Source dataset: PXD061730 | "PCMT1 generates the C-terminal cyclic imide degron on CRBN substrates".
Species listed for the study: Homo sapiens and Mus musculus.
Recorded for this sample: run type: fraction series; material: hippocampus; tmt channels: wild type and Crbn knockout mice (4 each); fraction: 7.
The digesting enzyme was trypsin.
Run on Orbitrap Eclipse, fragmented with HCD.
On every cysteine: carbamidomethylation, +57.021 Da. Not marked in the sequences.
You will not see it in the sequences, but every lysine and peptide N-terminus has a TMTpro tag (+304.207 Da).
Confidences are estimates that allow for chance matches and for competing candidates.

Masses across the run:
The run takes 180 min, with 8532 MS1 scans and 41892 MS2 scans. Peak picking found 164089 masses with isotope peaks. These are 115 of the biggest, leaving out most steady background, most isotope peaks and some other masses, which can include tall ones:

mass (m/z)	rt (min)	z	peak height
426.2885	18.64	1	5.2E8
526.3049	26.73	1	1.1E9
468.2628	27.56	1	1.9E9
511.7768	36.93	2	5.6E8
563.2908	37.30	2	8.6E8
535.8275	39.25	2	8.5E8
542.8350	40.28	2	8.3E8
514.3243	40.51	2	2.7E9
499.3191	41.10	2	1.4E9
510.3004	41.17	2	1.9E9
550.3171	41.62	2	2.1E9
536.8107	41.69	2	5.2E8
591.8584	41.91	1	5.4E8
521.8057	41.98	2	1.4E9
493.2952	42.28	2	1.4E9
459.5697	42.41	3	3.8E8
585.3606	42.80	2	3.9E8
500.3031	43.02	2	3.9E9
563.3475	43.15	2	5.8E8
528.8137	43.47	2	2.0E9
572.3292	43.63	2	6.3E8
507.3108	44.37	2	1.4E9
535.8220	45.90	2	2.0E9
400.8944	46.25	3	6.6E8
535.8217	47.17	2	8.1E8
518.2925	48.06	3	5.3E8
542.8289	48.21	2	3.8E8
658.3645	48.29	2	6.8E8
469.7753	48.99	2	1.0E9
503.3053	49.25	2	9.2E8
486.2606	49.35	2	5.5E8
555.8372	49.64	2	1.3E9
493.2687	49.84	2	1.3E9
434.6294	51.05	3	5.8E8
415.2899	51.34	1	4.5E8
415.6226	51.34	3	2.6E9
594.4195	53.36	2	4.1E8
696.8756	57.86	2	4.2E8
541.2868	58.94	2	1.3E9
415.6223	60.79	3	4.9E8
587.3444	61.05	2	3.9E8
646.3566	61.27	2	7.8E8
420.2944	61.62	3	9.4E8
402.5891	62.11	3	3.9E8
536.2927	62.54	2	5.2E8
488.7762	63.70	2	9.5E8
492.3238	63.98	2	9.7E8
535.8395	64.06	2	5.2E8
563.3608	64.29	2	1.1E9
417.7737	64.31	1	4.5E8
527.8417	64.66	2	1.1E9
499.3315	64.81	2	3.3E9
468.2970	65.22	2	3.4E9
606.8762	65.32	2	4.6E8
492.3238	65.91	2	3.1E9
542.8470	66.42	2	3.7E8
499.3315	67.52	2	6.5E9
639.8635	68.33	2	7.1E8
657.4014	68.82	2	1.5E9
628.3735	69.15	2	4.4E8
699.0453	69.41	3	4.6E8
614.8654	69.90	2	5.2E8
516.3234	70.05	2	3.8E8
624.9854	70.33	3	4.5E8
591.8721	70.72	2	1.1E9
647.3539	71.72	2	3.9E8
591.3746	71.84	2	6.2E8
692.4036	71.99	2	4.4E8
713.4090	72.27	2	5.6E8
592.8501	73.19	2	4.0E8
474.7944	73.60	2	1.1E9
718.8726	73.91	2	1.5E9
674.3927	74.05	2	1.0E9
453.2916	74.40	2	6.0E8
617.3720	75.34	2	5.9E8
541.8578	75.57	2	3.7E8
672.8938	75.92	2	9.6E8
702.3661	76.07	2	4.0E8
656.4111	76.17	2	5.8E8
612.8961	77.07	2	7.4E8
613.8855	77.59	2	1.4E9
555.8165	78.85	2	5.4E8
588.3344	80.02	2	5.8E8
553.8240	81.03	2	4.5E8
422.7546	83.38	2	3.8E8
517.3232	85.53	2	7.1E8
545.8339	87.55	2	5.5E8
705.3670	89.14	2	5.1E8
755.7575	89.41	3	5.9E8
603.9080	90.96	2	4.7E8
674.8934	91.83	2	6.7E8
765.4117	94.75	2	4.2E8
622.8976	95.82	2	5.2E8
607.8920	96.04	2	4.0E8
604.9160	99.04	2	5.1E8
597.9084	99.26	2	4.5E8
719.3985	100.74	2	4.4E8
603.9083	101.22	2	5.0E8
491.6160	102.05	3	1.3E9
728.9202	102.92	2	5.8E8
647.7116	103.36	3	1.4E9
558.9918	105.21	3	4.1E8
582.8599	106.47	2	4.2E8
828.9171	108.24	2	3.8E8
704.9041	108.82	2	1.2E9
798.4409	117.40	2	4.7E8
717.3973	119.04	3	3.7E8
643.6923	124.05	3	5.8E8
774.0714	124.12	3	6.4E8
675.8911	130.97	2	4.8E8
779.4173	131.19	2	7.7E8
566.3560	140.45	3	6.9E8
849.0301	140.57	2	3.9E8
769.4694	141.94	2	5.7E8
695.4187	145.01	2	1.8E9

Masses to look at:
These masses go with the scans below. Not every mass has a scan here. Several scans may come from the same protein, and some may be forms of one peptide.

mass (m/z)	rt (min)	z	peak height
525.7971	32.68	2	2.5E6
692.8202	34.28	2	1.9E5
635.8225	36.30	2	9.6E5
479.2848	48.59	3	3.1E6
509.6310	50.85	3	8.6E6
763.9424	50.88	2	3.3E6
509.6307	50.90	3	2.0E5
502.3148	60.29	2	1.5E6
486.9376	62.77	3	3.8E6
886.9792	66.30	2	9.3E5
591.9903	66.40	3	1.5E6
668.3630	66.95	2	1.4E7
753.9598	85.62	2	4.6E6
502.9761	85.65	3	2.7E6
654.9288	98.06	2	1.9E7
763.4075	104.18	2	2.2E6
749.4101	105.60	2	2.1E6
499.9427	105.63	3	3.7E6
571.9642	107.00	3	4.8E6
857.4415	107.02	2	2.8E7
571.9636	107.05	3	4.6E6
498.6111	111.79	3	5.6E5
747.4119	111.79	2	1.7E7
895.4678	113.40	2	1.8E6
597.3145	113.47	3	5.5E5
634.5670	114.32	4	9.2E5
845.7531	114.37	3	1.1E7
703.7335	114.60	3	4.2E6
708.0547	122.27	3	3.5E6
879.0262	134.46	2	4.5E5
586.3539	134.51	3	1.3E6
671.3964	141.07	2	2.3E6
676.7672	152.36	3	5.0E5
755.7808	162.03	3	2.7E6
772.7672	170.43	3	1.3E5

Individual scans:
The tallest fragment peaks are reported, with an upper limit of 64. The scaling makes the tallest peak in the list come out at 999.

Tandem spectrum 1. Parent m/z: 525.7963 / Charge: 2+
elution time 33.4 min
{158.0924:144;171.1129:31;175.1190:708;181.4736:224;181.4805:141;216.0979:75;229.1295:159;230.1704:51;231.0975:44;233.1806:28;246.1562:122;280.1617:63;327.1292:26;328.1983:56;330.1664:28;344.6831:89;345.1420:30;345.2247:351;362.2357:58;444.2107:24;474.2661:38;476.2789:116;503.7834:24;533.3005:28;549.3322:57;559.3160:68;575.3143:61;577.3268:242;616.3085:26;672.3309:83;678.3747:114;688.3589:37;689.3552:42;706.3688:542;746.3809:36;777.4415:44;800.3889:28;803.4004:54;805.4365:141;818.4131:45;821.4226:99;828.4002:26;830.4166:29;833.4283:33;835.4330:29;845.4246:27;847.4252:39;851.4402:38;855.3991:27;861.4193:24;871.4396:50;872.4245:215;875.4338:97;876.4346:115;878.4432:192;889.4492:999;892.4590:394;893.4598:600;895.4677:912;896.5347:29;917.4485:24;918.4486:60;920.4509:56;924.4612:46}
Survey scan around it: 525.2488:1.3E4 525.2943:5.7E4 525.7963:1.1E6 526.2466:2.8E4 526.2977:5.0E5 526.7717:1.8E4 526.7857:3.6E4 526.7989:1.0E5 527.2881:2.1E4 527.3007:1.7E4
Peak labels:
y1: 175.12
y2: 246.16
y3: 345.22
y4: 474.27
y5: 575.31
y6: 689.36
b1: 362.24
b2: 476.28
b3: 577.33
b4: 706.37
b5: 805.44
y1-NH3: 158.09
y2-NH3: 229.13
y3-NH3: 328.20
y6-NH3: 672.33
b3-H2O: 559.32
b4-H2O: 688.36
a3: 549.33
a4: 678.37
a5: 777.44
int(NTE-H2O): 327.13
int(TEV): 330.17
int(NTE): 345.14
int(NTEV): 444.21
Possible identities:
1. GNTEVAR | 99%
From: Charged multivesicular body protein 1B2 (Chmp1b2, Q9CQD4)

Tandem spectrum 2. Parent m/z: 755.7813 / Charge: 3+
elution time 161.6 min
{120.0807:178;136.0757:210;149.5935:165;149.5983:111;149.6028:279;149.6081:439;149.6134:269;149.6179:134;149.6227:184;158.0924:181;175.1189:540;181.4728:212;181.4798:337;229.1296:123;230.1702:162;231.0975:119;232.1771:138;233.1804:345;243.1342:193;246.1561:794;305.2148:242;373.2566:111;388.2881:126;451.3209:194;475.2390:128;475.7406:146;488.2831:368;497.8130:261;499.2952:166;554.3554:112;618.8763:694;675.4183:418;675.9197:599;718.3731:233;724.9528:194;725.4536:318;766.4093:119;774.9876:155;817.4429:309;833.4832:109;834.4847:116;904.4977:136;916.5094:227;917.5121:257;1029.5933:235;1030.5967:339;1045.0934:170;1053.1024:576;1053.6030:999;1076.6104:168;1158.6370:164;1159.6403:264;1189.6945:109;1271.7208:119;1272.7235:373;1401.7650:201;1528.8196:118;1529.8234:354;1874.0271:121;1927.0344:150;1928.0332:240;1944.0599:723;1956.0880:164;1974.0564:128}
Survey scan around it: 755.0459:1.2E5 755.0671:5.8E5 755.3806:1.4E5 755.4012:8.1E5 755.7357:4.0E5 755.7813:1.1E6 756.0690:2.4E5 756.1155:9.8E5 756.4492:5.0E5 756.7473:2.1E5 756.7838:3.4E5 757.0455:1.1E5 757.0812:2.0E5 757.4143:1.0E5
Peak labels:
y1: 175.12
y2: 246.16
y4: 488.28
y6: 718.37
y7: 817.44
y8: 916.51
y9: 1029.59
y10: 1158.64
y11: 1271.72
y13: 1528.82
b3(2+): 497.81
b4(2+): 554.36
b5(2+): 618.88
b6(2+): 675.42
b7(2+): 724.95
y1-NH3: 158.09
y2-NH3: 229.13
cleaved tag: 305.21
b6(2+)+i: 675.92
b7(2+)+i: 725.45
y8+i: 917.51
Possible identities:
1. KQELELVVTELEAR | 99%
From: Myosin-14 (Myh14, Q6URW6)

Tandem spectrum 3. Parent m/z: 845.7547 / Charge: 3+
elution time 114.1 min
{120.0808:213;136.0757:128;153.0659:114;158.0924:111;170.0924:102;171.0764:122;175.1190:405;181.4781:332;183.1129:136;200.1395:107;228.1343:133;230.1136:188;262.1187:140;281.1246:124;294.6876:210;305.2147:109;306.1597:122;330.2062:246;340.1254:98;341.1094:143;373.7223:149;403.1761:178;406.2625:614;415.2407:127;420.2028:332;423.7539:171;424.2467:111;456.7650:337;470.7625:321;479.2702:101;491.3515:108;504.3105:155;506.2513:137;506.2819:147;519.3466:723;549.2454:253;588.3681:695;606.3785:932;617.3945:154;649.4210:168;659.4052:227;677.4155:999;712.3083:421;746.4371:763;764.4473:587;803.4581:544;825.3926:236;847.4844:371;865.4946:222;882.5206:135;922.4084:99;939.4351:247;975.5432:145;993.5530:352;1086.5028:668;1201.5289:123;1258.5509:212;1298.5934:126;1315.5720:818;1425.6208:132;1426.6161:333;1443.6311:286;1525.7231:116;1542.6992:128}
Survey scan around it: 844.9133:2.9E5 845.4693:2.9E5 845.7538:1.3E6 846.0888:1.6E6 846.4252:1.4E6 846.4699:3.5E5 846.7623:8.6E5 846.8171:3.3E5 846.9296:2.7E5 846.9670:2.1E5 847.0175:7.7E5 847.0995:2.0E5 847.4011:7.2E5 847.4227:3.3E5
Peak labels:
y1: 175.12
y2: 306.16
y3: 420.20
y4: 549.25
y5: 712.31
y6: 825.39
y7: 939.44
y8: 1086.50
y9: 1201.53
y10: 1258.55
y11: 1315.57
y12: 1443.63
y13: 1542.70
b1: 406.26
b2: 519.35
b3: 606.38
b4: 677.42
b5: 764.45
b6: 865.49
b7: 993.55
y1-NH3: 158.09
y3-NH3: 403.18
y7-NH3: 922.41
y12-H2O: 1425.62
y12-NH3: 1426.62
b3-H2O: 588.37
b4-H2O: 659.41
b5-H2O: 746.44
b6-H2O: 847.48
b7-H2O: 975.54
a2: 491.35
a4: 649.42
int(QV-CO): 200.14
int(QV): 228.13
int(TQ): 230.11
int(FN): 262.12
imm F: 120.08
imm Y: 136.08
cleaved tag: 305.21
Possible identities:
1. TISASTQVQGGDFNLYENMR | 99%
From: Dihydropyrimidinase-related protein 5 (Dpysl5, Q9EQF6)

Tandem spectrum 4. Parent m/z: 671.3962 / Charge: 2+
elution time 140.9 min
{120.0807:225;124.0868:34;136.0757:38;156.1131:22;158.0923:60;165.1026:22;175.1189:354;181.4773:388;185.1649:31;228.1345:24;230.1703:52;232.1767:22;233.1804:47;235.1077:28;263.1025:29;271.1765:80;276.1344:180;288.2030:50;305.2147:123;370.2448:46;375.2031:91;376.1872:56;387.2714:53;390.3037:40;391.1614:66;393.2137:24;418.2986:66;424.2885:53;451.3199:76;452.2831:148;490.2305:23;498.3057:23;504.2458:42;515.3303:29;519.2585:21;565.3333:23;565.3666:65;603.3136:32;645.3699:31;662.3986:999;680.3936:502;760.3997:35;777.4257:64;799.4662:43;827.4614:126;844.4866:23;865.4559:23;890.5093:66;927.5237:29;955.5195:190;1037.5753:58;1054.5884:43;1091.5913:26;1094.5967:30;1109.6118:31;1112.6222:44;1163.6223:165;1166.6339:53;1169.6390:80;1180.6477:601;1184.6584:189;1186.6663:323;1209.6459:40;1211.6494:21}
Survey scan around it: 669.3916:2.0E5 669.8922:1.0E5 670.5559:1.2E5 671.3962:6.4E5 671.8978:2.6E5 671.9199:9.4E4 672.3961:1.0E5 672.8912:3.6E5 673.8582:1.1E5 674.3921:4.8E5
Peak labels:
y1: 175.12
y2: 288.20
y3: 387.27
y4: 515.33
y5: 662.40
y6: 777.43
y7: 890.51
b1: 452.28
b2: 565.37
b3: 680.39
b4: 827.46
b5: 955.52
b6: 1054.59
y1-NH3: 158.09
y2-NH3: 271.18
y3-NH3: 370.24
y4-NH3: 498.31
y5-NH3: 645.37
y6-NH3: 760.40
a1: 424.29
a4: 799.47
a5: 927.52
int(QV): 228.13
int(DF-CO): 235.11
int(DF): 263.10
int(FQ): 276.13
int(FQV): 375.20
int(LDF): 376.19
int(DFQ): 391.16
int(DFQV): 490.23
int(LDFQ): 504.25
imm F: 120.08
cleaved tag: 305.21
Possible identities:
1. FLDFQVLR | 99%
From: Melanoma-associated antigen E1 (Magee1, Q6PCZ4)

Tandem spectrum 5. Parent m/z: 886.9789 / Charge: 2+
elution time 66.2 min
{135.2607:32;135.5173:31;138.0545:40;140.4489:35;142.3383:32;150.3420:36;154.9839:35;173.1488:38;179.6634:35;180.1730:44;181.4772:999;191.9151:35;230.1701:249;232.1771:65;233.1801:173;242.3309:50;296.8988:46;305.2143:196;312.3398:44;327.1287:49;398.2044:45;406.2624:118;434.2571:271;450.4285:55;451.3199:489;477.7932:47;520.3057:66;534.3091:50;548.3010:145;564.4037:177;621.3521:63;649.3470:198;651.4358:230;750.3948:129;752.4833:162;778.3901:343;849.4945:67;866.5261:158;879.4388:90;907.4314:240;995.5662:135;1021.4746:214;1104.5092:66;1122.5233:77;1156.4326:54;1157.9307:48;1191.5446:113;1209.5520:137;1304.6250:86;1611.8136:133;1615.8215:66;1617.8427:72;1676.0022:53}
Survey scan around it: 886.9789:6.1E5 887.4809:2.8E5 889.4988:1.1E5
Peak labels:
y1: 451.32
y2: 564.40
y3: 651.44
y4: 752.48
y5: 866.53
y6: 995.57
b1: 434.26
b2: 548.30
b3: 649.35
b4: 778.39
b5: 907.43
b6: 1021.47
b7: 1122.52
b8: 1209.55
y5-NH3: 849.49
b7-H2O: 1104.51
b8-H2O: 1191.54
b9-H2O: 1304.63
a1: 406.26
a2: 520.31
a3: 621.35
a4: 750.39
a5: 879.44
cleaved tag: 305.21
Possible identities:
1. ENTEENTSLK | 99%
From: A-kinase anchor protein SPHKAP (Sphkap, Q6NSW3)

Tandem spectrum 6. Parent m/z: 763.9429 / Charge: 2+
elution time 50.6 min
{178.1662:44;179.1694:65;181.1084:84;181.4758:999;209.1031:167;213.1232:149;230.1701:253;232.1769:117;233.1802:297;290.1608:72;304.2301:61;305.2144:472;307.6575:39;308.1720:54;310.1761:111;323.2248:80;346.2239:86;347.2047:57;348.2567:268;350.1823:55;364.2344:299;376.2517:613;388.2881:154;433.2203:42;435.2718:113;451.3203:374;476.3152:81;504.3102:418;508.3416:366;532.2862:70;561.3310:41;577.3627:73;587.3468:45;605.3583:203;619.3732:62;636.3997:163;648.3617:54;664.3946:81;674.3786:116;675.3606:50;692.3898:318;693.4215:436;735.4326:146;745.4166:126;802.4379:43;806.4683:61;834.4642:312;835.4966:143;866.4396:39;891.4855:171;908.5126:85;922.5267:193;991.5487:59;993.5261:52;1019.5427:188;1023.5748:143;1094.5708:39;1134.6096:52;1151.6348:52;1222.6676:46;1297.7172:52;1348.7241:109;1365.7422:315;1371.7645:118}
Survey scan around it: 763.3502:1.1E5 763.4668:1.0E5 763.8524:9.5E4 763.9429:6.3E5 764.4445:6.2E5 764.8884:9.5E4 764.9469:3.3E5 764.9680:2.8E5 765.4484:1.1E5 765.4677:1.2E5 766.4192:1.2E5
Peak labels:
y1: 451.32
y2: 508.34
y3: 636.40
y4: 693.42
y6: 835.50
y7: 922.53
y8: 1023.57
y9: 1151.63
b1: 376.25
b2: 504.31
b3: 605.36
b4: 692.39
b6: 834.46
b7: 891.49
b8: 1019.54
y3-NH3: 619.37
y9-NH3: 1134.61
b3-H2O: 587.35
b4-H2O: 674.38
b4-NH3: 675.36
b5-H2O: 745.42
a1: 348.26
a2: 476.32
a3: 577.36
a4: 664.39
a6: 806.47
a8: 991.55
cleaved tag: 305.21
Possible identities:
1. AQTSAAGQGK | 99%
From: Myosin-14 (Myh14, Q6URW6)

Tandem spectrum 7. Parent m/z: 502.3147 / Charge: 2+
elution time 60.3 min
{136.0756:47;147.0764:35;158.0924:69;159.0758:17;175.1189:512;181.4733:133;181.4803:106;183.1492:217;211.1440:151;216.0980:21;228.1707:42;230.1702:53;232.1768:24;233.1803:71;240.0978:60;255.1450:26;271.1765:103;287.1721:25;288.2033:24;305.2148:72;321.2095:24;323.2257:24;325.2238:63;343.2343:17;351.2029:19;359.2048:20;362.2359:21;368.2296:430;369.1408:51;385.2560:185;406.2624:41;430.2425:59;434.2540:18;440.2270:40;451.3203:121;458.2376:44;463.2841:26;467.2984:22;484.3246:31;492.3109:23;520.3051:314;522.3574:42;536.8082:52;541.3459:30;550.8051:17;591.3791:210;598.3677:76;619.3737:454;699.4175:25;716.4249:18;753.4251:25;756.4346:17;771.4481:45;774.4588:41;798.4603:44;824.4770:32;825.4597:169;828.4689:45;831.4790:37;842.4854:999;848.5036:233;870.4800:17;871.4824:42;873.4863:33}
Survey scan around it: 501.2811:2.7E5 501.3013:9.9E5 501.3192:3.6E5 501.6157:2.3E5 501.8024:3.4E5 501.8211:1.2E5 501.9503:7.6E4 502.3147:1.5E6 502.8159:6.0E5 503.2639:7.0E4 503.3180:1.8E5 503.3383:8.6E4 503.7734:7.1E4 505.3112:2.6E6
Peak labels:
y1: 175.12
y2: 288.20
y3: 385.26
y4: 484.32
y5: 541.35
y5(2+): 271.18
y6: 598.37
b1: 406.26
b2: 463.28
b3: 520.31
b4: 619.37
b5: 716.42
y1-NH3: 158.09
y3-NH3: 368.23
y4-NH3: 467.30
a3: 492.31
a4: 591.38
cleaved tag: 305.21
Possible identities:
1. TGGVPIR | 99%
From: Regulator of G-protein signaling 6 (Rgs6, Q9Z2H2)

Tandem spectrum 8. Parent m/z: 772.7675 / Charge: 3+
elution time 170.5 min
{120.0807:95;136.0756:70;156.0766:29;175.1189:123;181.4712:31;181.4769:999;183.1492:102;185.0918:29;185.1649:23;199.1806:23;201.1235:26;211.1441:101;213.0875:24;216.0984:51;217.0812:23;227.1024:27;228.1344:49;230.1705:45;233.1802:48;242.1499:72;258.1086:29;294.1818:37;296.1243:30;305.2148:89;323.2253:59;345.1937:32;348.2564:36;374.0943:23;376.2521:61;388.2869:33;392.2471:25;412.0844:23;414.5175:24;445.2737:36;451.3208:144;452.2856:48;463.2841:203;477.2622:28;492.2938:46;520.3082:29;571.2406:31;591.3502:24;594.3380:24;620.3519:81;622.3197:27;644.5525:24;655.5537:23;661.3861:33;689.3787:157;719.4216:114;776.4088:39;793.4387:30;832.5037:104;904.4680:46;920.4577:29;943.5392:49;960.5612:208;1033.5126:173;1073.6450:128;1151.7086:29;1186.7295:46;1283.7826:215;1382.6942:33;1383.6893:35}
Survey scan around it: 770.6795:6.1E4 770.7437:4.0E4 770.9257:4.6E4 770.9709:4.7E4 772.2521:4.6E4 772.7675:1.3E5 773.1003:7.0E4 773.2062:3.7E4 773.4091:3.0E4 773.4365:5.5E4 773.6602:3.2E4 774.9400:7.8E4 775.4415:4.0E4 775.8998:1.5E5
Peak labels:
y1: 175.12
y4: 492.29
y5: 620.35
y6: 719.42
y7: 832.50
y8: 960.56
y9: 1073.65
y10: 1186.73
y11: 1283.78
b1: 376.25
b2: 463.28
b4: 689.38
b5: 776.41
b6: 904.47
b7: 1033.51
y8-NH3: 943.54
b2-H2O: 445.27
a1: 348.26
a4: 661.39
int(PL-CO): 183.15
int(SP): 185.09
int(PL): 211.14
int(SQ): 216.10
int(ES): 217.08
int(PE): 227.10
int(VQ): 228.13
int(IQ): 242.15
int(QE): 258.11
int(PLIQ): 452.29
imm F: 120.08
cleaved tag: 305.21
Possible identities:
1. ASPESQEPLIQLVQAFVR | 99%
From: Nucleoporin NUP188 (Nup188, Q6ZQH8)

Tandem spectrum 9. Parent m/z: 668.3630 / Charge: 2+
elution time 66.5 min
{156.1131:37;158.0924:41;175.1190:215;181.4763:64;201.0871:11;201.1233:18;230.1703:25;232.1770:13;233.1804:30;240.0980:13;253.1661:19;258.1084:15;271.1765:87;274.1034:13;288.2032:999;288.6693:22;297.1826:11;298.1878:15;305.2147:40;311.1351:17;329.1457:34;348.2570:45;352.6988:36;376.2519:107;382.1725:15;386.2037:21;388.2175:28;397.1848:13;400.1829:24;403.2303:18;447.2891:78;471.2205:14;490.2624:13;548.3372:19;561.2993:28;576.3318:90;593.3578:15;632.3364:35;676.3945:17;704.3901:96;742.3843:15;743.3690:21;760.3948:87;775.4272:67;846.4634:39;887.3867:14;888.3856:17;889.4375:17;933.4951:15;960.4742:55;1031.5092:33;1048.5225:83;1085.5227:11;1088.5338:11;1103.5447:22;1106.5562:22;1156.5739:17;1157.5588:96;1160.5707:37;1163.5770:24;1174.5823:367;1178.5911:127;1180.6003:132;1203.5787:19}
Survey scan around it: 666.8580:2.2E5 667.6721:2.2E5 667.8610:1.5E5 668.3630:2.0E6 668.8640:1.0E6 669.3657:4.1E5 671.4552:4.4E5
Peak labels:
y1: 175.12
y2: 288.20
y3: 403.23
y4: 490.26
y5: 561.30
y6: 632.34
y7: 760.39
y8: 889.44
y9: 960.47
b1: 376.25
b2: 447.29
b3: 576.33
b4: 704.39
b5: 775.43
b6: 846.46
b7: 933.50
b8: 1048.52
y1-NH3: 158.09
y2-NH3: 271.18
y3-NH3: 386.20
y7-H2O: 742.38
y7-NH3: 743.37
a1: 348.26
a3: 548.34
a4: 676.39
int(AE): 201.09
int(EQ-H2O): 240.10
int(EQ): 258.11
int(ASD): 274.10
int(AEQ-H2O): 311.14
int(AEQ): 329.15
int(AEQA): 400.18
cleaved tag: 305.21
Possible identities:
1. AAEQAASDLR | 99%
From: Myosin-14 (Myh14, Q6URW6)

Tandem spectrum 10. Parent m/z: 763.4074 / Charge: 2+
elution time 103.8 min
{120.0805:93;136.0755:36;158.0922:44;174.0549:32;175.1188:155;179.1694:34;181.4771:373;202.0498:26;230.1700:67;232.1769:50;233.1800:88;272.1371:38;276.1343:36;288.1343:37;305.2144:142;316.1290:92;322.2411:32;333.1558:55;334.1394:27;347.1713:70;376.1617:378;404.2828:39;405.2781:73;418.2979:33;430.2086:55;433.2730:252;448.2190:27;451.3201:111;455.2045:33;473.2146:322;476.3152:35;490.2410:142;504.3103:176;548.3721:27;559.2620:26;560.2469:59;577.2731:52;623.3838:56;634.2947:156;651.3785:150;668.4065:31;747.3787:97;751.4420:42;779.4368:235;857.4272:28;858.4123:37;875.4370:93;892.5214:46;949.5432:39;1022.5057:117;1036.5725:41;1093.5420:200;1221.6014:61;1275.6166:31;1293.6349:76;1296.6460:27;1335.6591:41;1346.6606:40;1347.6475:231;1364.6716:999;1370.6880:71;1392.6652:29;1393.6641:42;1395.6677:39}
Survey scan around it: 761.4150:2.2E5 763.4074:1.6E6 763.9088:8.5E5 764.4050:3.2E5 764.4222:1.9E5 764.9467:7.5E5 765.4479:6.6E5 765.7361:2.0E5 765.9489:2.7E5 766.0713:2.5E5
Peak labels:
y1: 175.12
y3: 490.24
y4: 577.27
y5: 634.29
y6: 747.38
y7: 875.44
y8: 1022.51
y9: 1093.54
b1: 433.27
b2: 504.31
b3: 651.38
b4: 779.44
b5: 892.52
b6: 949.54
b7: 1036.57
y1-NH3: 158.09
y2-NH3: 376.16
y3-NH3: 473.21
y4-H2O: 559.26
y4-NH3: 560.25
y7-H2O: 857.43
y7-NH3: 858.41
a1: 405.28
a2: 476.32
a3: 623.38
a4: 751.44
int(FQ): 276.13
int(PW[+31.9898]-CO): 288.13
int(PW[+31.9898]): 316.13
int(AFQ): 347.17
imm F: 120.08
cleaved tag: 305.21
Possible identities:
1. QAFQIGSPW[+31.9898]R | 90%
From: Aldehyde dehydrogenase 1A1 (Aldh1a1, P24549) (or a close relative)

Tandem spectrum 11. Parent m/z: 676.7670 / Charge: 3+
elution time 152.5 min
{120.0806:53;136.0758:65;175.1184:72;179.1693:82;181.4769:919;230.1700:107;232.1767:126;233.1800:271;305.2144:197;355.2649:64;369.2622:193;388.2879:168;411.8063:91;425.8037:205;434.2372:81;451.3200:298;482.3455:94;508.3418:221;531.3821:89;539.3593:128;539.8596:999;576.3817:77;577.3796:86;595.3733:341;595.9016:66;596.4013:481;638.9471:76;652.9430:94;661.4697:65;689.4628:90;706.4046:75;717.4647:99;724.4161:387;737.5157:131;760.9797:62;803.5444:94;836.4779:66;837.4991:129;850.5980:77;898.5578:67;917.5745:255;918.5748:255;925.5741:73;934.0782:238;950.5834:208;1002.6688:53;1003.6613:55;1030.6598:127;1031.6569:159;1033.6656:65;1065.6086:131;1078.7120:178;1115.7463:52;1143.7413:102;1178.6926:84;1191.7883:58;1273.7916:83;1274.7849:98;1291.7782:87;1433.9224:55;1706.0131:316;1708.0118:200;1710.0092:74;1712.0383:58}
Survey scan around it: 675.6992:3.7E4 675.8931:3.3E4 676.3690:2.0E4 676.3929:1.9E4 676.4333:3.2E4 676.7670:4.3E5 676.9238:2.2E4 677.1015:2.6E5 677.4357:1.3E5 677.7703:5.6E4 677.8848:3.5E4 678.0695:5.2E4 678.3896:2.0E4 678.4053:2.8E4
Peak labels:
y1: 451.32
y2: 508.34
y3: 595.37
y4: 724.42
y5: 837.50
y6: 950.58
y7: 1065.61
y8: 1178.69
y9: 1291.78
b1: 737.52
b1(2+): 369.26
b2: 850.60
b2(2+): 425.80
b3(2+): 482.35
b4: 1078.71
b4(2+): 539.86
b5: 1191.79
b5(2+): 596.40
b6(2+): 652.94
b7: 1433.92
b7(2+): 717.46
b8(2+): 760.98
y4-H2O: 706.40
cleaved tag: 305.21
Possible identities:
1. KILDLIESGK | 99%
From: Aldehyde dehydrogenase 1A1 (Aldh1a1, P24549)

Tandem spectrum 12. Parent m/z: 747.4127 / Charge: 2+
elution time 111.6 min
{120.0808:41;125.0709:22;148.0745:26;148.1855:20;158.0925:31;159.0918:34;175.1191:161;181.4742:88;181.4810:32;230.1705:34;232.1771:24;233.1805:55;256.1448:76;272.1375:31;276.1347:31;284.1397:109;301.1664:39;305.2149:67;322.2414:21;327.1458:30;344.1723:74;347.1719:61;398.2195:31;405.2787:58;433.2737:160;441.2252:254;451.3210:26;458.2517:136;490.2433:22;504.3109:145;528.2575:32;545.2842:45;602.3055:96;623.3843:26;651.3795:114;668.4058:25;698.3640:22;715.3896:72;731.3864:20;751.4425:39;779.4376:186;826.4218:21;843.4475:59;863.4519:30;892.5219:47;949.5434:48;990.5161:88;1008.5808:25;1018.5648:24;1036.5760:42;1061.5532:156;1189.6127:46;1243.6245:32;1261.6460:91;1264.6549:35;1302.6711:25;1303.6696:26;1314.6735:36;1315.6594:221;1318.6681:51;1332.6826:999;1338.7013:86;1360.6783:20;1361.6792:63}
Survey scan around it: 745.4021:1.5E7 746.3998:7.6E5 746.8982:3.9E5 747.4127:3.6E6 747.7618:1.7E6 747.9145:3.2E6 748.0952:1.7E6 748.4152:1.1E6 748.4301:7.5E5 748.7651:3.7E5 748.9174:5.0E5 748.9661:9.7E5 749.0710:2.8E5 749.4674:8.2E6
Relative to scan 10, the neutral mass is about 31.99 Da lighter. The peaks in common include that scan's b1, b2, b3, b4, b5, b6, b7 and y1. Shifted by that mass: that scan's y3 to 458.25, y4 to 545.28, y5 to 602.31, y6 to 715.39, y7 to 843.45.
Peak labels:
y1: 175.12
y3: 458.25
y4: 545.28
y5: 602.31
y6: 715.39
y7: 843.45
y8: 990.52
y9: 1061.55
b1: 433.27
b2: 504.31
b3: 651.38
b4: 779.44
b5: 892.52
b6: 949.54
b7: 1036.58
y1-NH3: 158.09
y2-NH3: 344.17
y3-NH3: 441.23
y4-NH3: 528.26
y6-NH3: 698.36
y7-NH3: 826.42
b7-H2O: 1018.56
b9-NH3: 1302.67
a1: 405.28
a3: 623.38
a4: 751.44
a7: 1008.58
int(PW-CO): 256.14
int(FQ): 276.13
int(PW): 284.14
int(AFQ): 347.17
imm F: 120.08
imm W: 159.09
cleaved tag: 305.21
b9-NH3+i: 1303.67
Possible identities:
1. QAFQIGSPWR | 99%
From: Aldehyde dehydrogenase 1A1 (Aldh1a1, P24549) (or a close relative)

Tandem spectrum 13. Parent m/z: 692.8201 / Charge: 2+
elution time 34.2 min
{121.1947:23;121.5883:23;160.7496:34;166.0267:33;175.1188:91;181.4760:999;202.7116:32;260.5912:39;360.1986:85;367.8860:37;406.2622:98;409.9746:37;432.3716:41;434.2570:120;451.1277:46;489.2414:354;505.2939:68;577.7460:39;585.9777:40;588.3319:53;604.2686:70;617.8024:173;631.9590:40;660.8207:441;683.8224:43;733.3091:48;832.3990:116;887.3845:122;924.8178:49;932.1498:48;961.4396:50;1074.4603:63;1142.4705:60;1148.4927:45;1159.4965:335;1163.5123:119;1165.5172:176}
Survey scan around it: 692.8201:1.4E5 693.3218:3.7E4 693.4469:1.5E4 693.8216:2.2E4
Peak labels:
y1: 175.12
y3: 360.20
y4: 489.24
y5: 604.27
y6: 733.31
b1: 434.26
b2: 505.29
y8-CH4SO: 887.38
b3-CH4SO: 588.33
b5-CH4SO: 832.40
b6-CH4SO: 961.44
a1: 406.26
precursor-CH4SO(2+): 660.82
Possible identities:
1. EAM[+15.9949]EDEANR | 99%
From: Melanoma-associated antigen E1 (Magee1, Q6PCZ4)

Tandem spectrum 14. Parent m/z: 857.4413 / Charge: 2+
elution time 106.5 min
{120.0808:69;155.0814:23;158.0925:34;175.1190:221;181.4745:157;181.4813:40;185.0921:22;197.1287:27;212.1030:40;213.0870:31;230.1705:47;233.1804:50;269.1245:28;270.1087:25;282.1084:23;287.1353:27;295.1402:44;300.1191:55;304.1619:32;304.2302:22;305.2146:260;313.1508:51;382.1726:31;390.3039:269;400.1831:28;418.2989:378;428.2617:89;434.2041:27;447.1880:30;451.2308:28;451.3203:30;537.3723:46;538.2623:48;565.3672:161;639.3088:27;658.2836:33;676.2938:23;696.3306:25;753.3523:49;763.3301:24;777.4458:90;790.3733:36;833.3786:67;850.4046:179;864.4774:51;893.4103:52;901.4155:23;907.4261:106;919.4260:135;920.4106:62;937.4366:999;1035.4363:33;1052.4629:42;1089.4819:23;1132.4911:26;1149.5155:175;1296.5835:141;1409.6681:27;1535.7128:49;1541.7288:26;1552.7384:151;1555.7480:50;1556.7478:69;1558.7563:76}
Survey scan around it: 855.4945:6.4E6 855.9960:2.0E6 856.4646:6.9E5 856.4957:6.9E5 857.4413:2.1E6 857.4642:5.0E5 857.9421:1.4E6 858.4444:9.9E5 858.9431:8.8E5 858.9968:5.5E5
Peak labels:
y1: 175.12
y2: 304.16
y3: 451.23
y4: 538.26
y5: 639.31
y6: 696.33
y7: 753.35
y8: 850.40
y9: 937.44
y10: 1052.46
y11: 1149.52
y12: 1296.58
b1: 418.30
b2: 565.37
b4: 777.45
b5: 864.48
y1-NH3: 158.09
y2-NH3: 287.14
y3-NH3: 434.20
y8-NH3: 833.38
y9-H2O: 919.43
y9-NH3: 920.41
y10-NH3: 1035.44
y11-NH3: 1132.49
a1: 390.30
a2: 537.37
int(PG): 155.08
int(SP): 185.09
int(PGG): 212.10
int(PD): 213.09
int(PDS-H2O): 282.11
int(PDS): 300.12
int(PGGT): 313.15
int(PGGTS): 400.18
int(FPDS): 447.19
imm F: 120.08
cleaved tag: 305.21
Possible identities:
1. IFPDSPGGTSFER | 99%
From: NADH dehydrogenase [ubiquinone] 1 beta subcomplex subunit 9 (Ndufb9, Q9CQJ8)

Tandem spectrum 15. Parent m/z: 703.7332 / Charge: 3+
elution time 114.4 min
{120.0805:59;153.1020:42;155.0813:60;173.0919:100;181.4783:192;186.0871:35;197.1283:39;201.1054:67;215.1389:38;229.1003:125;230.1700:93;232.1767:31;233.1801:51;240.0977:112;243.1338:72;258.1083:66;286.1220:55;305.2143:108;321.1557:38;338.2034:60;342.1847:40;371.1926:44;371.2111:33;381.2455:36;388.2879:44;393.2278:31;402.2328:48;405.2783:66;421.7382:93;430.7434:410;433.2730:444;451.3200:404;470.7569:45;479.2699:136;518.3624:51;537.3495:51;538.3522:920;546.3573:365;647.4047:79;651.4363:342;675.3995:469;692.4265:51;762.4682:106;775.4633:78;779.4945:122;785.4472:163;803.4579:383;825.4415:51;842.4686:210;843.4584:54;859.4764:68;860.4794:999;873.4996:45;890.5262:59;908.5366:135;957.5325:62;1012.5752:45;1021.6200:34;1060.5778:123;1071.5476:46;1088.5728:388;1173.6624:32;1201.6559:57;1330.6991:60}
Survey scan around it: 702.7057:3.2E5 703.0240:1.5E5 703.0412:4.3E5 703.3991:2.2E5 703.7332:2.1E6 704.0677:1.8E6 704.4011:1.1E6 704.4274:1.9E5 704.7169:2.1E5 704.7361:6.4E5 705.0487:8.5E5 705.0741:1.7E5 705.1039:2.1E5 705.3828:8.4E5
Peak labels:
y1: 451.32
y2: 538.35
y3: 651.44
y4: 779.49
y5: 908.54
y6: 1021.62
b1: 433.27
b2: 546.36
b3: 675.40
b4: 803.46
b5: 860.48
b6: 957.53
b7: 1088.57
b8: 1201.66
b9: 1330.70
y4-NH3: 762.47
y4-H2O(2+): 381.25
y5-H2O: 890.53
b4-H2O: 785.45
b5-H2O: 842.47
b5-NH3: 843.46
b7-NH3: 1071.55
a1: 405.28
a2: 518.36
a3: 647.40
a4: 775.46
a7: 1060.58
a8: 1173.66
int(GP): 155.08
int(QG): 186.09
int(PM-CO): 201.11
int(LE-CO): 215.14
int(PM): 229.10
int(EQ-H2O): 240.10
int(LE): 243.13
int(EQ): 258.11
int(GPM): 286.12
int(PMI): 342.18
int(LEQ): 371.19
cleaved tag: 305.21
Possible identities:
1. QLEQGPMIEQLSK | 99%
From: Large ribosomal subunit protein mL42 (Mrpl42, Q9CPV3)

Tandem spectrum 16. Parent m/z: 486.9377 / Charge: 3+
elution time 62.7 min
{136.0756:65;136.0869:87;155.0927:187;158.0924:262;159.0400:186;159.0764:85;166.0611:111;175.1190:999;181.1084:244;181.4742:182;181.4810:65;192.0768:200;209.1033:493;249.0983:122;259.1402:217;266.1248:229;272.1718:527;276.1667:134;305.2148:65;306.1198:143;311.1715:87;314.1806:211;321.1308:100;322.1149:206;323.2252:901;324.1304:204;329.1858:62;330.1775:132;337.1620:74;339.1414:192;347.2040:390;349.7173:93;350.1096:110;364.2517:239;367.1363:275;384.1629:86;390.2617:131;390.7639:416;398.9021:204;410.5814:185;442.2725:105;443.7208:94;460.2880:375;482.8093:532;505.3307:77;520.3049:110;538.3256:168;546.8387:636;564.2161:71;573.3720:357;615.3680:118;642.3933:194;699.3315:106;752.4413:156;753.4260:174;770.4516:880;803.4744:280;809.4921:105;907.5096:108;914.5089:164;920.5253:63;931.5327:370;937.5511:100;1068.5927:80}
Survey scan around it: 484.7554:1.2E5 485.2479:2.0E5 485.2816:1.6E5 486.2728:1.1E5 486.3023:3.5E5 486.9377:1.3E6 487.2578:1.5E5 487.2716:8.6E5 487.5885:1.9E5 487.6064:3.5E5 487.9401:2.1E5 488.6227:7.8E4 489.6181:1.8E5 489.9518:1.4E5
Peak labels:
y1: 175.12
b2: 505.33
b5(2+): 442.27
b7: 1068.59
y1-NH3: 158.09
b3-H2O: 615.37
cleaved tag: 305.21
Possible identities:
1. TVQIHGQESR | 50%
From: Protein-glutamine gamma-glutamyltransferase 4 (Tgm4, Q8BZH1), if the peptide is right

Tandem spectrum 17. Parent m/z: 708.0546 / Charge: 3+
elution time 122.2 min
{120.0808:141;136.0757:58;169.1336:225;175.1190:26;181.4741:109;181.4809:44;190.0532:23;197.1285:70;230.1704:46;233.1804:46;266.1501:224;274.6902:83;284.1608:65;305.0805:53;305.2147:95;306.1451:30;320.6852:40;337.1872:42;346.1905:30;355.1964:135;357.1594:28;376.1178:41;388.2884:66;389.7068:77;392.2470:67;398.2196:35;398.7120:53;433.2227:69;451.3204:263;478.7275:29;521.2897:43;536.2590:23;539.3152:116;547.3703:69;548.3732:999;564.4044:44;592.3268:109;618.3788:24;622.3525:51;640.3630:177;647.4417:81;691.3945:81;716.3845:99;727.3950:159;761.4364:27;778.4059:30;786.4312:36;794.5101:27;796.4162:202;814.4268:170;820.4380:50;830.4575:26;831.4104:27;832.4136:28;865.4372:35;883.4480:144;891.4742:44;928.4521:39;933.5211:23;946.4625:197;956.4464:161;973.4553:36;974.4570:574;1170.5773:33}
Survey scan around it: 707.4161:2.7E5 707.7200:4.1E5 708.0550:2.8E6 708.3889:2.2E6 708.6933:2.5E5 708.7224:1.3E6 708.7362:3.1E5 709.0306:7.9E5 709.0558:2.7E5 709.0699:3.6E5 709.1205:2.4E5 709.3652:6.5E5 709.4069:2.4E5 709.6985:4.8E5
Peak labels:
y1: 451.32
y2: 548.37
y2(2+): 274.69
y3: 647.44
y4: 794.51
b1: 392.25
b2: 539.32
b3: 640.36
b4: 727.40
b5: 814.43
b6: 974.46
b8: 1170.58
b3-H2O: 622.35
b5-H2O: 796.42
b6-H2O: 956.45
a5: 786.43
a6: 946.46
int(PV-CO): 169.13
int(PV): 197.13
int(PVS-H2O): 266.15
int(PVS): 284.16
int(SAF): 306.15
int(PVSA): 355.20
int(CPV): 357.16
imm F: 120.08
cleaved tag: 305.21
Possible identities:
1. SFTSSCPVSAFVPK | 99%
From: Oxaloacetate tautomerase FAHD1, mitochondrial (Fahd1, Q8R0F8)

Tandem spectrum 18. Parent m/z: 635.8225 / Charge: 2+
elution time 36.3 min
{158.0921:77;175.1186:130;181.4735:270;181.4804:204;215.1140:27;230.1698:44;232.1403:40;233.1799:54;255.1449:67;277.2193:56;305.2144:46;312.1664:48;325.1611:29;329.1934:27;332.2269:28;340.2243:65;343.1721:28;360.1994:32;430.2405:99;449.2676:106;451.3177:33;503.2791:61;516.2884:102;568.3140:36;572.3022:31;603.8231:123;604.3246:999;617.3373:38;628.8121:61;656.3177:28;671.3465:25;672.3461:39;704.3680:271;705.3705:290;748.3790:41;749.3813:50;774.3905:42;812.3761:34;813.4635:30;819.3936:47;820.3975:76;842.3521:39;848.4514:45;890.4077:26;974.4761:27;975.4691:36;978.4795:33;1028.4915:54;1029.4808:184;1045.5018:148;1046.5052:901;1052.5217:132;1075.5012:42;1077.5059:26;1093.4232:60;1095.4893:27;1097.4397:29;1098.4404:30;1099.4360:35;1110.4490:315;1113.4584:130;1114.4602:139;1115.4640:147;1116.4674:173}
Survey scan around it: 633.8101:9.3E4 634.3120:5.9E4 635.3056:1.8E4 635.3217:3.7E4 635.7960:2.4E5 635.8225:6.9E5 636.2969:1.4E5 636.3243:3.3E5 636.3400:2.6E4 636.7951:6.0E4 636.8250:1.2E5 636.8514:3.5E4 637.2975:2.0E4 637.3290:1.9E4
Peak labels:
y1: 175.12
y2: 232.14
y3: 360.20
y5: 516.29
y6: 617.34
y7: 704.37
y8: 819.39
b5: 812.38
y1-NH3: 158.09
y2-NH3: 215.11
y3-NH3: 343.17
b2-CH4SO: 503.28
b5-CH4SO: 748.38
precursor-CH4SO(2+): 603.82
cleaved tag: 305.21
Possible identities:
1. M[+15.9949]DSTGVQGR | 90%
From: Adenylate cyclase type 1 (Adcy1, O88444)

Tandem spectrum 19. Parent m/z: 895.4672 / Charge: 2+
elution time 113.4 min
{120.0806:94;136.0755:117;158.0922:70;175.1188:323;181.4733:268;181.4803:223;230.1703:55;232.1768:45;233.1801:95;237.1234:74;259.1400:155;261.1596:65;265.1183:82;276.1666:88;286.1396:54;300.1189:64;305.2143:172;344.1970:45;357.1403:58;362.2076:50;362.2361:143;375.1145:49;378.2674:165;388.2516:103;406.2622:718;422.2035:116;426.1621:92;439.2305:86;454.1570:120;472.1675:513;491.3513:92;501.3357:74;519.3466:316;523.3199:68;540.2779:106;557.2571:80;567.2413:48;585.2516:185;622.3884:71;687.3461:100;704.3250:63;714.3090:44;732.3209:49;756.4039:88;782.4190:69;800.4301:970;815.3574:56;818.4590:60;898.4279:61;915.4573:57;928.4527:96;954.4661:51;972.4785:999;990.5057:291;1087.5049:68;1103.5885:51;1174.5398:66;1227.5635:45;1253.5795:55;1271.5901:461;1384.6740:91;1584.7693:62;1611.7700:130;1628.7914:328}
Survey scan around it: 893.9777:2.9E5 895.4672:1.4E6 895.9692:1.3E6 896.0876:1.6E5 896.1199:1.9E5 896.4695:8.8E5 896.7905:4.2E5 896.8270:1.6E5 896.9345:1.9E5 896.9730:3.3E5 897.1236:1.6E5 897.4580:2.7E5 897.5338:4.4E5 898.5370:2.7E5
Peak labels:
y1: 175.12
y2: 276.17
y3: 439.23
y4: 540.28
y5: 687.35
y6: 800.43
y7: 915.46
y8: 972.48
y9: 1087.50
y10: 1174.54
y11: 1271.59
y12: 1384.67
b1: 406.26
b2: 519.35
b5: 818.46
b7: 990.51
b8: 1103.59
y1-NH3: 158.09
y2-NH3: 259.14
y3-NH3: 422.20
y6-H2O: 782.42
y7-NH3: 898.43
y8-H2O: 954.47
y11-H2O: 1253.58
b2-H2O: 501.34
a1: 378.27
a2: 491.35
int(TY-CO): 237.12
int(IF): 261.16
int(TY): 265.12
int(GDI): 286.14
int(PSD): 300.12
int(IFT-H2O): 344.20
int(PSDG): 357.14
int(IFT): 362.21
int(SDGD): 375.11
int(PSDGD): 472.17
int(PSDGDI): 585.25
imm F: 120.08
imm Y: 136.08
cleaved tag: 305.21
Possible identities:
1. TIPSDGDIFTYTR | 99%
From: Aldehyde dehydrogenase 1A1 (Aldh1a1, P24549)

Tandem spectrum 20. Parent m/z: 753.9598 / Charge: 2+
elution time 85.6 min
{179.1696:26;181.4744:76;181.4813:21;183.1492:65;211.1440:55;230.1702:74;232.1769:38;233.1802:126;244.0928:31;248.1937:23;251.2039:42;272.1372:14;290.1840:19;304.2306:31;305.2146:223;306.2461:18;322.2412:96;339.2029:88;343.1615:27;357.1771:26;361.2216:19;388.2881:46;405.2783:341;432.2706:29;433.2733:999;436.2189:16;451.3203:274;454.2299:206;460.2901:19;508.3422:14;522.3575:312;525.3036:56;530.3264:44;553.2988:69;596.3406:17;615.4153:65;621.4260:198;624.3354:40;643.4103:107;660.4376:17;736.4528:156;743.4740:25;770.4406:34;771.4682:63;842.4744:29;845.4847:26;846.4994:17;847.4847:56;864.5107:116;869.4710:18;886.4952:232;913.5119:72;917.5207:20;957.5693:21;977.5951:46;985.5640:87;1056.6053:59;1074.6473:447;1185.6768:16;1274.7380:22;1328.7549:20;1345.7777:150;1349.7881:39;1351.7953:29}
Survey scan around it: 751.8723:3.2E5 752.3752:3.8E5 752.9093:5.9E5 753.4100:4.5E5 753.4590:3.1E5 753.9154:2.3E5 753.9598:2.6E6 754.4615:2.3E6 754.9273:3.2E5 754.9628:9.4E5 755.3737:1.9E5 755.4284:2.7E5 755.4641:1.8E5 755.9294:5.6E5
Peak labels:
y1: 451.32
y2: 522.36
y3: 621.43
y4: 736.45
y5: 864.51
y6: 977.60
y7: 1074.65
b1: 433.27
b2: 530.33
b3: 643.41
b4: 771.47
b5: 886.50
b6: 985.56
b7: 1056.61
y5-H2O: 846.50
y5-NH3: 847.48
b5-NH3: 869.47
a1: 405.28
a3: 615.42
a4: 743.47
a6: 957.57
int(PL-CO): 183.15
int(PL): 211.14
int(QD): 244.09
int(PLQ): 339.20
int(QDV): 343.16
int(LQD): 357.18
int(PLQD): 454.23
int(PLQDV): 553.30
int(PLQDVA): 624.34
cleaved tag: 305.21
Possible identities:
1. QPLQDVAK | 99%
From: Regulator of G-protein signaling 6 (Rgs6, Q9Z2H2)

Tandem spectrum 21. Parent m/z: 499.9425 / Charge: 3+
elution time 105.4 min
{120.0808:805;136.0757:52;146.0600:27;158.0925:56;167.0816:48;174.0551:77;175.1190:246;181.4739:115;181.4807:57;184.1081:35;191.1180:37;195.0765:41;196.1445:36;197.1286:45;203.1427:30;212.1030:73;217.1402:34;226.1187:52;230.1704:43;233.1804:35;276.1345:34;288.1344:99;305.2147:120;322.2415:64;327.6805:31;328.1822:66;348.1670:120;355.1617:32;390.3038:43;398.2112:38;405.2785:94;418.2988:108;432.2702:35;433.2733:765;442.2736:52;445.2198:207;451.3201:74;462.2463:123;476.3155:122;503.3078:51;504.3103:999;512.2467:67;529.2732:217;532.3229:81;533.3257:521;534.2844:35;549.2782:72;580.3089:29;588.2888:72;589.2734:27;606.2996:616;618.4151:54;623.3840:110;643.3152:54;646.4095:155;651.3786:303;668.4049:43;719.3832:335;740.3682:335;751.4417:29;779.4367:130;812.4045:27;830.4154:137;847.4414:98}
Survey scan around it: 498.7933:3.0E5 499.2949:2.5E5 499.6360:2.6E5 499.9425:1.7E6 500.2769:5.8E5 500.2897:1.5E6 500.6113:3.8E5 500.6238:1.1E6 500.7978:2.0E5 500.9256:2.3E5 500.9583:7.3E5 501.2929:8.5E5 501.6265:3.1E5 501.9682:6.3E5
Relative to scan 12, the neutral mass is about 3.99 Da heavier. Shared peaks include scan 12's b1, b2, b3, b4 and y1. Shifted by that mass: that scan's y3 to 462.25, y4 to 549.28, y5 to 606.30, y6 to 719.38, y7 to 847.44.
Peak labels:
y1: 175.12
y3: 462.25
y4: 549.28
y5: 606.30
y6: 719.38
y7: 847.44
b1: 433.27
b2: 504.31
b3: 651.38
b4: 779.44
y1-NH3: 158.09
y2-NH3: 348.17
y3-NH3: 445.22
y5-H2O: 588.29
y5-NH3: 589.27
y7-NH3: 830.42
a1: 405.28
a2: 476.32
a3: 623.38
a4: 751.44
int(FQ): 276.13
int(PW[+3.9949]): 288.13
imm F: 120.08
cleaved tag: 305.21
Possible identities:
1. QAFQIGSPW[+3.9949]R | 90%
From: Aldehyde dehydrogenase 1A1 (Aldh1a1, P24549) (or a close relative)

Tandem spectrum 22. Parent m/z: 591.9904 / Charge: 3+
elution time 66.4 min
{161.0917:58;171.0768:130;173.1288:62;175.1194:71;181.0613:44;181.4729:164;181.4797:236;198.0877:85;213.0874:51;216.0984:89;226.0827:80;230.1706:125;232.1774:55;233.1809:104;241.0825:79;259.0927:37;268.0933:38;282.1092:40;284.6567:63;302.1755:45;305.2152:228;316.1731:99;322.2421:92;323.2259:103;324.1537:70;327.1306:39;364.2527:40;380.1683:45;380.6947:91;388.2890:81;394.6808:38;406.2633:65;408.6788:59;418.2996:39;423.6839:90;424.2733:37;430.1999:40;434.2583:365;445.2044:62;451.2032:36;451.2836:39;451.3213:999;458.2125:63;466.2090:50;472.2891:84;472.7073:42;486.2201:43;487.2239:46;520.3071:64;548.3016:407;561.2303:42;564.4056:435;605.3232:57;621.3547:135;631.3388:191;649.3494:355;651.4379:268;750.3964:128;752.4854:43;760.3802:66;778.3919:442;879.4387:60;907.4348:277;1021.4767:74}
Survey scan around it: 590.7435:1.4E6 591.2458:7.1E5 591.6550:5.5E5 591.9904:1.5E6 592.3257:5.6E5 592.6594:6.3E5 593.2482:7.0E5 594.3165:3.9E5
Peak labels:
y1: 451.32
y2: 564.41
y3: 651.44
y4: 752.49
b1: 434.26
b2: 548.30
b3: 649.35
b4: 778.39
b5: 907.43
b6: 1021.48
b3-H2O: 631.34
b4-H2O: 760.38
a1: 406.26
a2: 520.31
a3: 621.35
a4: 750.40
a5: 879.44
int(NT-H2O): 198.09
int(NT): 216.10
int(EE-H2O): 241.08
int(EE): 259.09
cleaved tag: 305.22
Possible identities:
1. ENTEENTSLK selected as M+1 | 99%
From: A-kinase anchor protein SPHKAP (Sphkap, Q6NSW3)

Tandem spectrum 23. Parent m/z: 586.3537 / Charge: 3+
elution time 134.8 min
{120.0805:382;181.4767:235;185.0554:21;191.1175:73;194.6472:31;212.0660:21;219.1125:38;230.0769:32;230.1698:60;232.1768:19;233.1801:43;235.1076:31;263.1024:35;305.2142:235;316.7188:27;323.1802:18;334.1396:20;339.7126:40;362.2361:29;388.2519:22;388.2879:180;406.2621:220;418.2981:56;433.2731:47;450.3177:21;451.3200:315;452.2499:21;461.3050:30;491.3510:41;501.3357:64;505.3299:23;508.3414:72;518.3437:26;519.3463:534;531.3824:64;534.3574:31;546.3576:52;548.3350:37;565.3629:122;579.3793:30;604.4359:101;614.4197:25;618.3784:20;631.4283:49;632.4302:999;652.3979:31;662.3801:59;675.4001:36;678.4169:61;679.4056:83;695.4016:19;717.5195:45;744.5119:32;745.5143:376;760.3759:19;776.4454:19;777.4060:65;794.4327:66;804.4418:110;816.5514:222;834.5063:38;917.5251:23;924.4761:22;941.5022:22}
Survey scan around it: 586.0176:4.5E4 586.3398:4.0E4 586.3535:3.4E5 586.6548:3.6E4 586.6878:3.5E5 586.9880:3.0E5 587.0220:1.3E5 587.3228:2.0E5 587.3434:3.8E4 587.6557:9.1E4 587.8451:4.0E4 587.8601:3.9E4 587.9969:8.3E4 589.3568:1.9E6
Peak labels:
y1: 451.32
y2: 565.36
y3: 679.41
y4: 794.43
y5: 941.50
b1: 406.26
b2: 519.35
b3: 632.43
b4: 745.51
b5: 816.55
y2-NH3: 548.34
y3-NH3: 662.38
y4-NH3: 777.41
y5-NH3: 924.48
b2-H2O: 501.34
b3-H2O: 614.42
a2: 491.35
a3: 604.44
a4: 717.52
int(AF-CO): 191.12
int(AF): 219.11
int(DN): 230.08
int(FD-CO): 235.11
int(FD): 263.10
int(AFD): 334.14
imm F: 120.08
cleaved tag: 305.21
Possible identities:
1. TLLLAFDNNK | 99%
From: Lysosomal-trafficking regulator (Lyst, P97412)

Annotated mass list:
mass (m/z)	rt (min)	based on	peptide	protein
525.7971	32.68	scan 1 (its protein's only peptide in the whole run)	GNTEVAR	Chmp1b2 (rests on one peptide)
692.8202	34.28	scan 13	EAM[+15.9949]EDEANR	Magee1
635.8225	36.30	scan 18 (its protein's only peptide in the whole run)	M[+15.9949]DSTGVQGR	Adcy1 (rests on one peptide)
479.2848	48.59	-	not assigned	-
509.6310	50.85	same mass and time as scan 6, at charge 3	AQTSAAGQGK	Myh14
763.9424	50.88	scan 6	AQTSAAGQGK	Myh14
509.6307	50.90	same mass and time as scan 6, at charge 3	AQTSAAGQGK	Myh14
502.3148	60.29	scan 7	TGGVPIR	Rgs6
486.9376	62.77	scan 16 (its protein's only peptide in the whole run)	TVQIHGQESR (uncertain)	Tgm4, if the peptide is right (rests on one peptide)
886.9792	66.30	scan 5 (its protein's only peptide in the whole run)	ENTEENTSLK	Sphkap (rests on one peptide)
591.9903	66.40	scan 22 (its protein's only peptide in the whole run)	ENTEENTSLK selected as M+1	Sphkap (rests on one peptide)
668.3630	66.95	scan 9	AAEQAASDLR	Myh14
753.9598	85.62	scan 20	QPLQDVAK	Rgs6
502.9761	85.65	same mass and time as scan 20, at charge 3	QPLQDVAK	Rgs6
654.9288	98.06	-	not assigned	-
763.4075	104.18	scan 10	QAFQIGSPW[+31.9898]R	Aldh1a1 (or a close relative)
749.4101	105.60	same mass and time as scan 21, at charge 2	QAFQIGSPW[+3.9949]R	Aldh1a1 (or a close relative)
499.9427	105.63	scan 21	QAFQIGSPW[+3.9949]R	Aldh1a1 (or a close relative)
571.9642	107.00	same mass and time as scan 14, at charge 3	IFPDSPGGTSFER	Ndufb9
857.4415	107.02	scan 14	IFPDSPGGTSFER	Ndufb9
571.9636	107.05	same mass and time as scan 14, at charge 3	IFPDSPGGTSFER	Ndufb9
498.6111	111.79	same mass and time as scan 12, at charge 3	QAFQIGSPWR	Aldh1a1 (or a close relative)
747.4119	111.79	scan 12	QAFQIGSPWR	Aldh1a1 (or a close relative)
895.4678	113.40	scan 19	TIPSDGDIFTYTR	Aldh1a1
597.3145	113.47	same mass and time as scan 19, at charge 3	TIPSDGDIFTYTR	Aldh1a1
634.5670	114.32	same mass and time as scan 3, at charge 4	TISASTQVQGGDFNLYENMR	Dpysl5
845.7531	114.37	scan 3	TISASTQVQGGDFNLYENMR	Dpysl5
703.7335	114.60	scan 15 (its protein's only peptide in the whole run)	QLEQGPMIEQLSK	Mrpl42 (rests on one peptide)
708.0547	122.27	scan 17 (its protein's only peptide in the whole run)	SFTSSCPVSAFVPK	Fahd1 (rests on one peptide)
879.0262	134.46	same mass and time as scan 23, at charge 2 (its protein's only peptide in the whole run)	TLLLAFDNNK	Lyst (rests on one peptide)
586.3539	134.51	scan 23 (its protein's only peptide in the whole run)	TLLLAFDNNK	Lyst (rests on one peptide)
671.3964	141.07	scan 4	FLDFQVLR	Magee1
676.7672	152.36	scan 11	KILDLIESGK	Aldh1a1
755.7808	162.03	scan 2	KQELELVVTELEAR	Myh14
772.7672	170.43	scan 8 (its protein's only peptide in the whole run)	ASPESQEPLIQLVQAFVR	Nup188 (rests on one peptide)

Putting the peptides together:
- Scans 2, 6 and 9: 3 peptides of Myosin-14 (Myh14, Q6URW6). These scans cover residues 938-951, 1557-1566 and 1652-1661 of its 2000 residues.
- Scans 4 and 13: 2 peptides of Melanoma-associated antigen E1 (Magee1, Q6PCZ4). These scans cover residues 424-431 and 896-904 of its 918 residues.
- Scans 7 and 20: 2 peptides of Regulator of G-protein signaling 6 (Rgs6, Q9Z2H2). These scans cover residues 41-47 and 375-382 of its 472 residues.
- Scans 10, 11, 12, 19 and 21: 3 peptides of Aldehyde dehydrogenase 1A1 (Aldh1a1, P24549). These scans cover residues 69-78, 144-156 and 353-362 of its 501 residues. 1 of the peptides could also come from a close relative.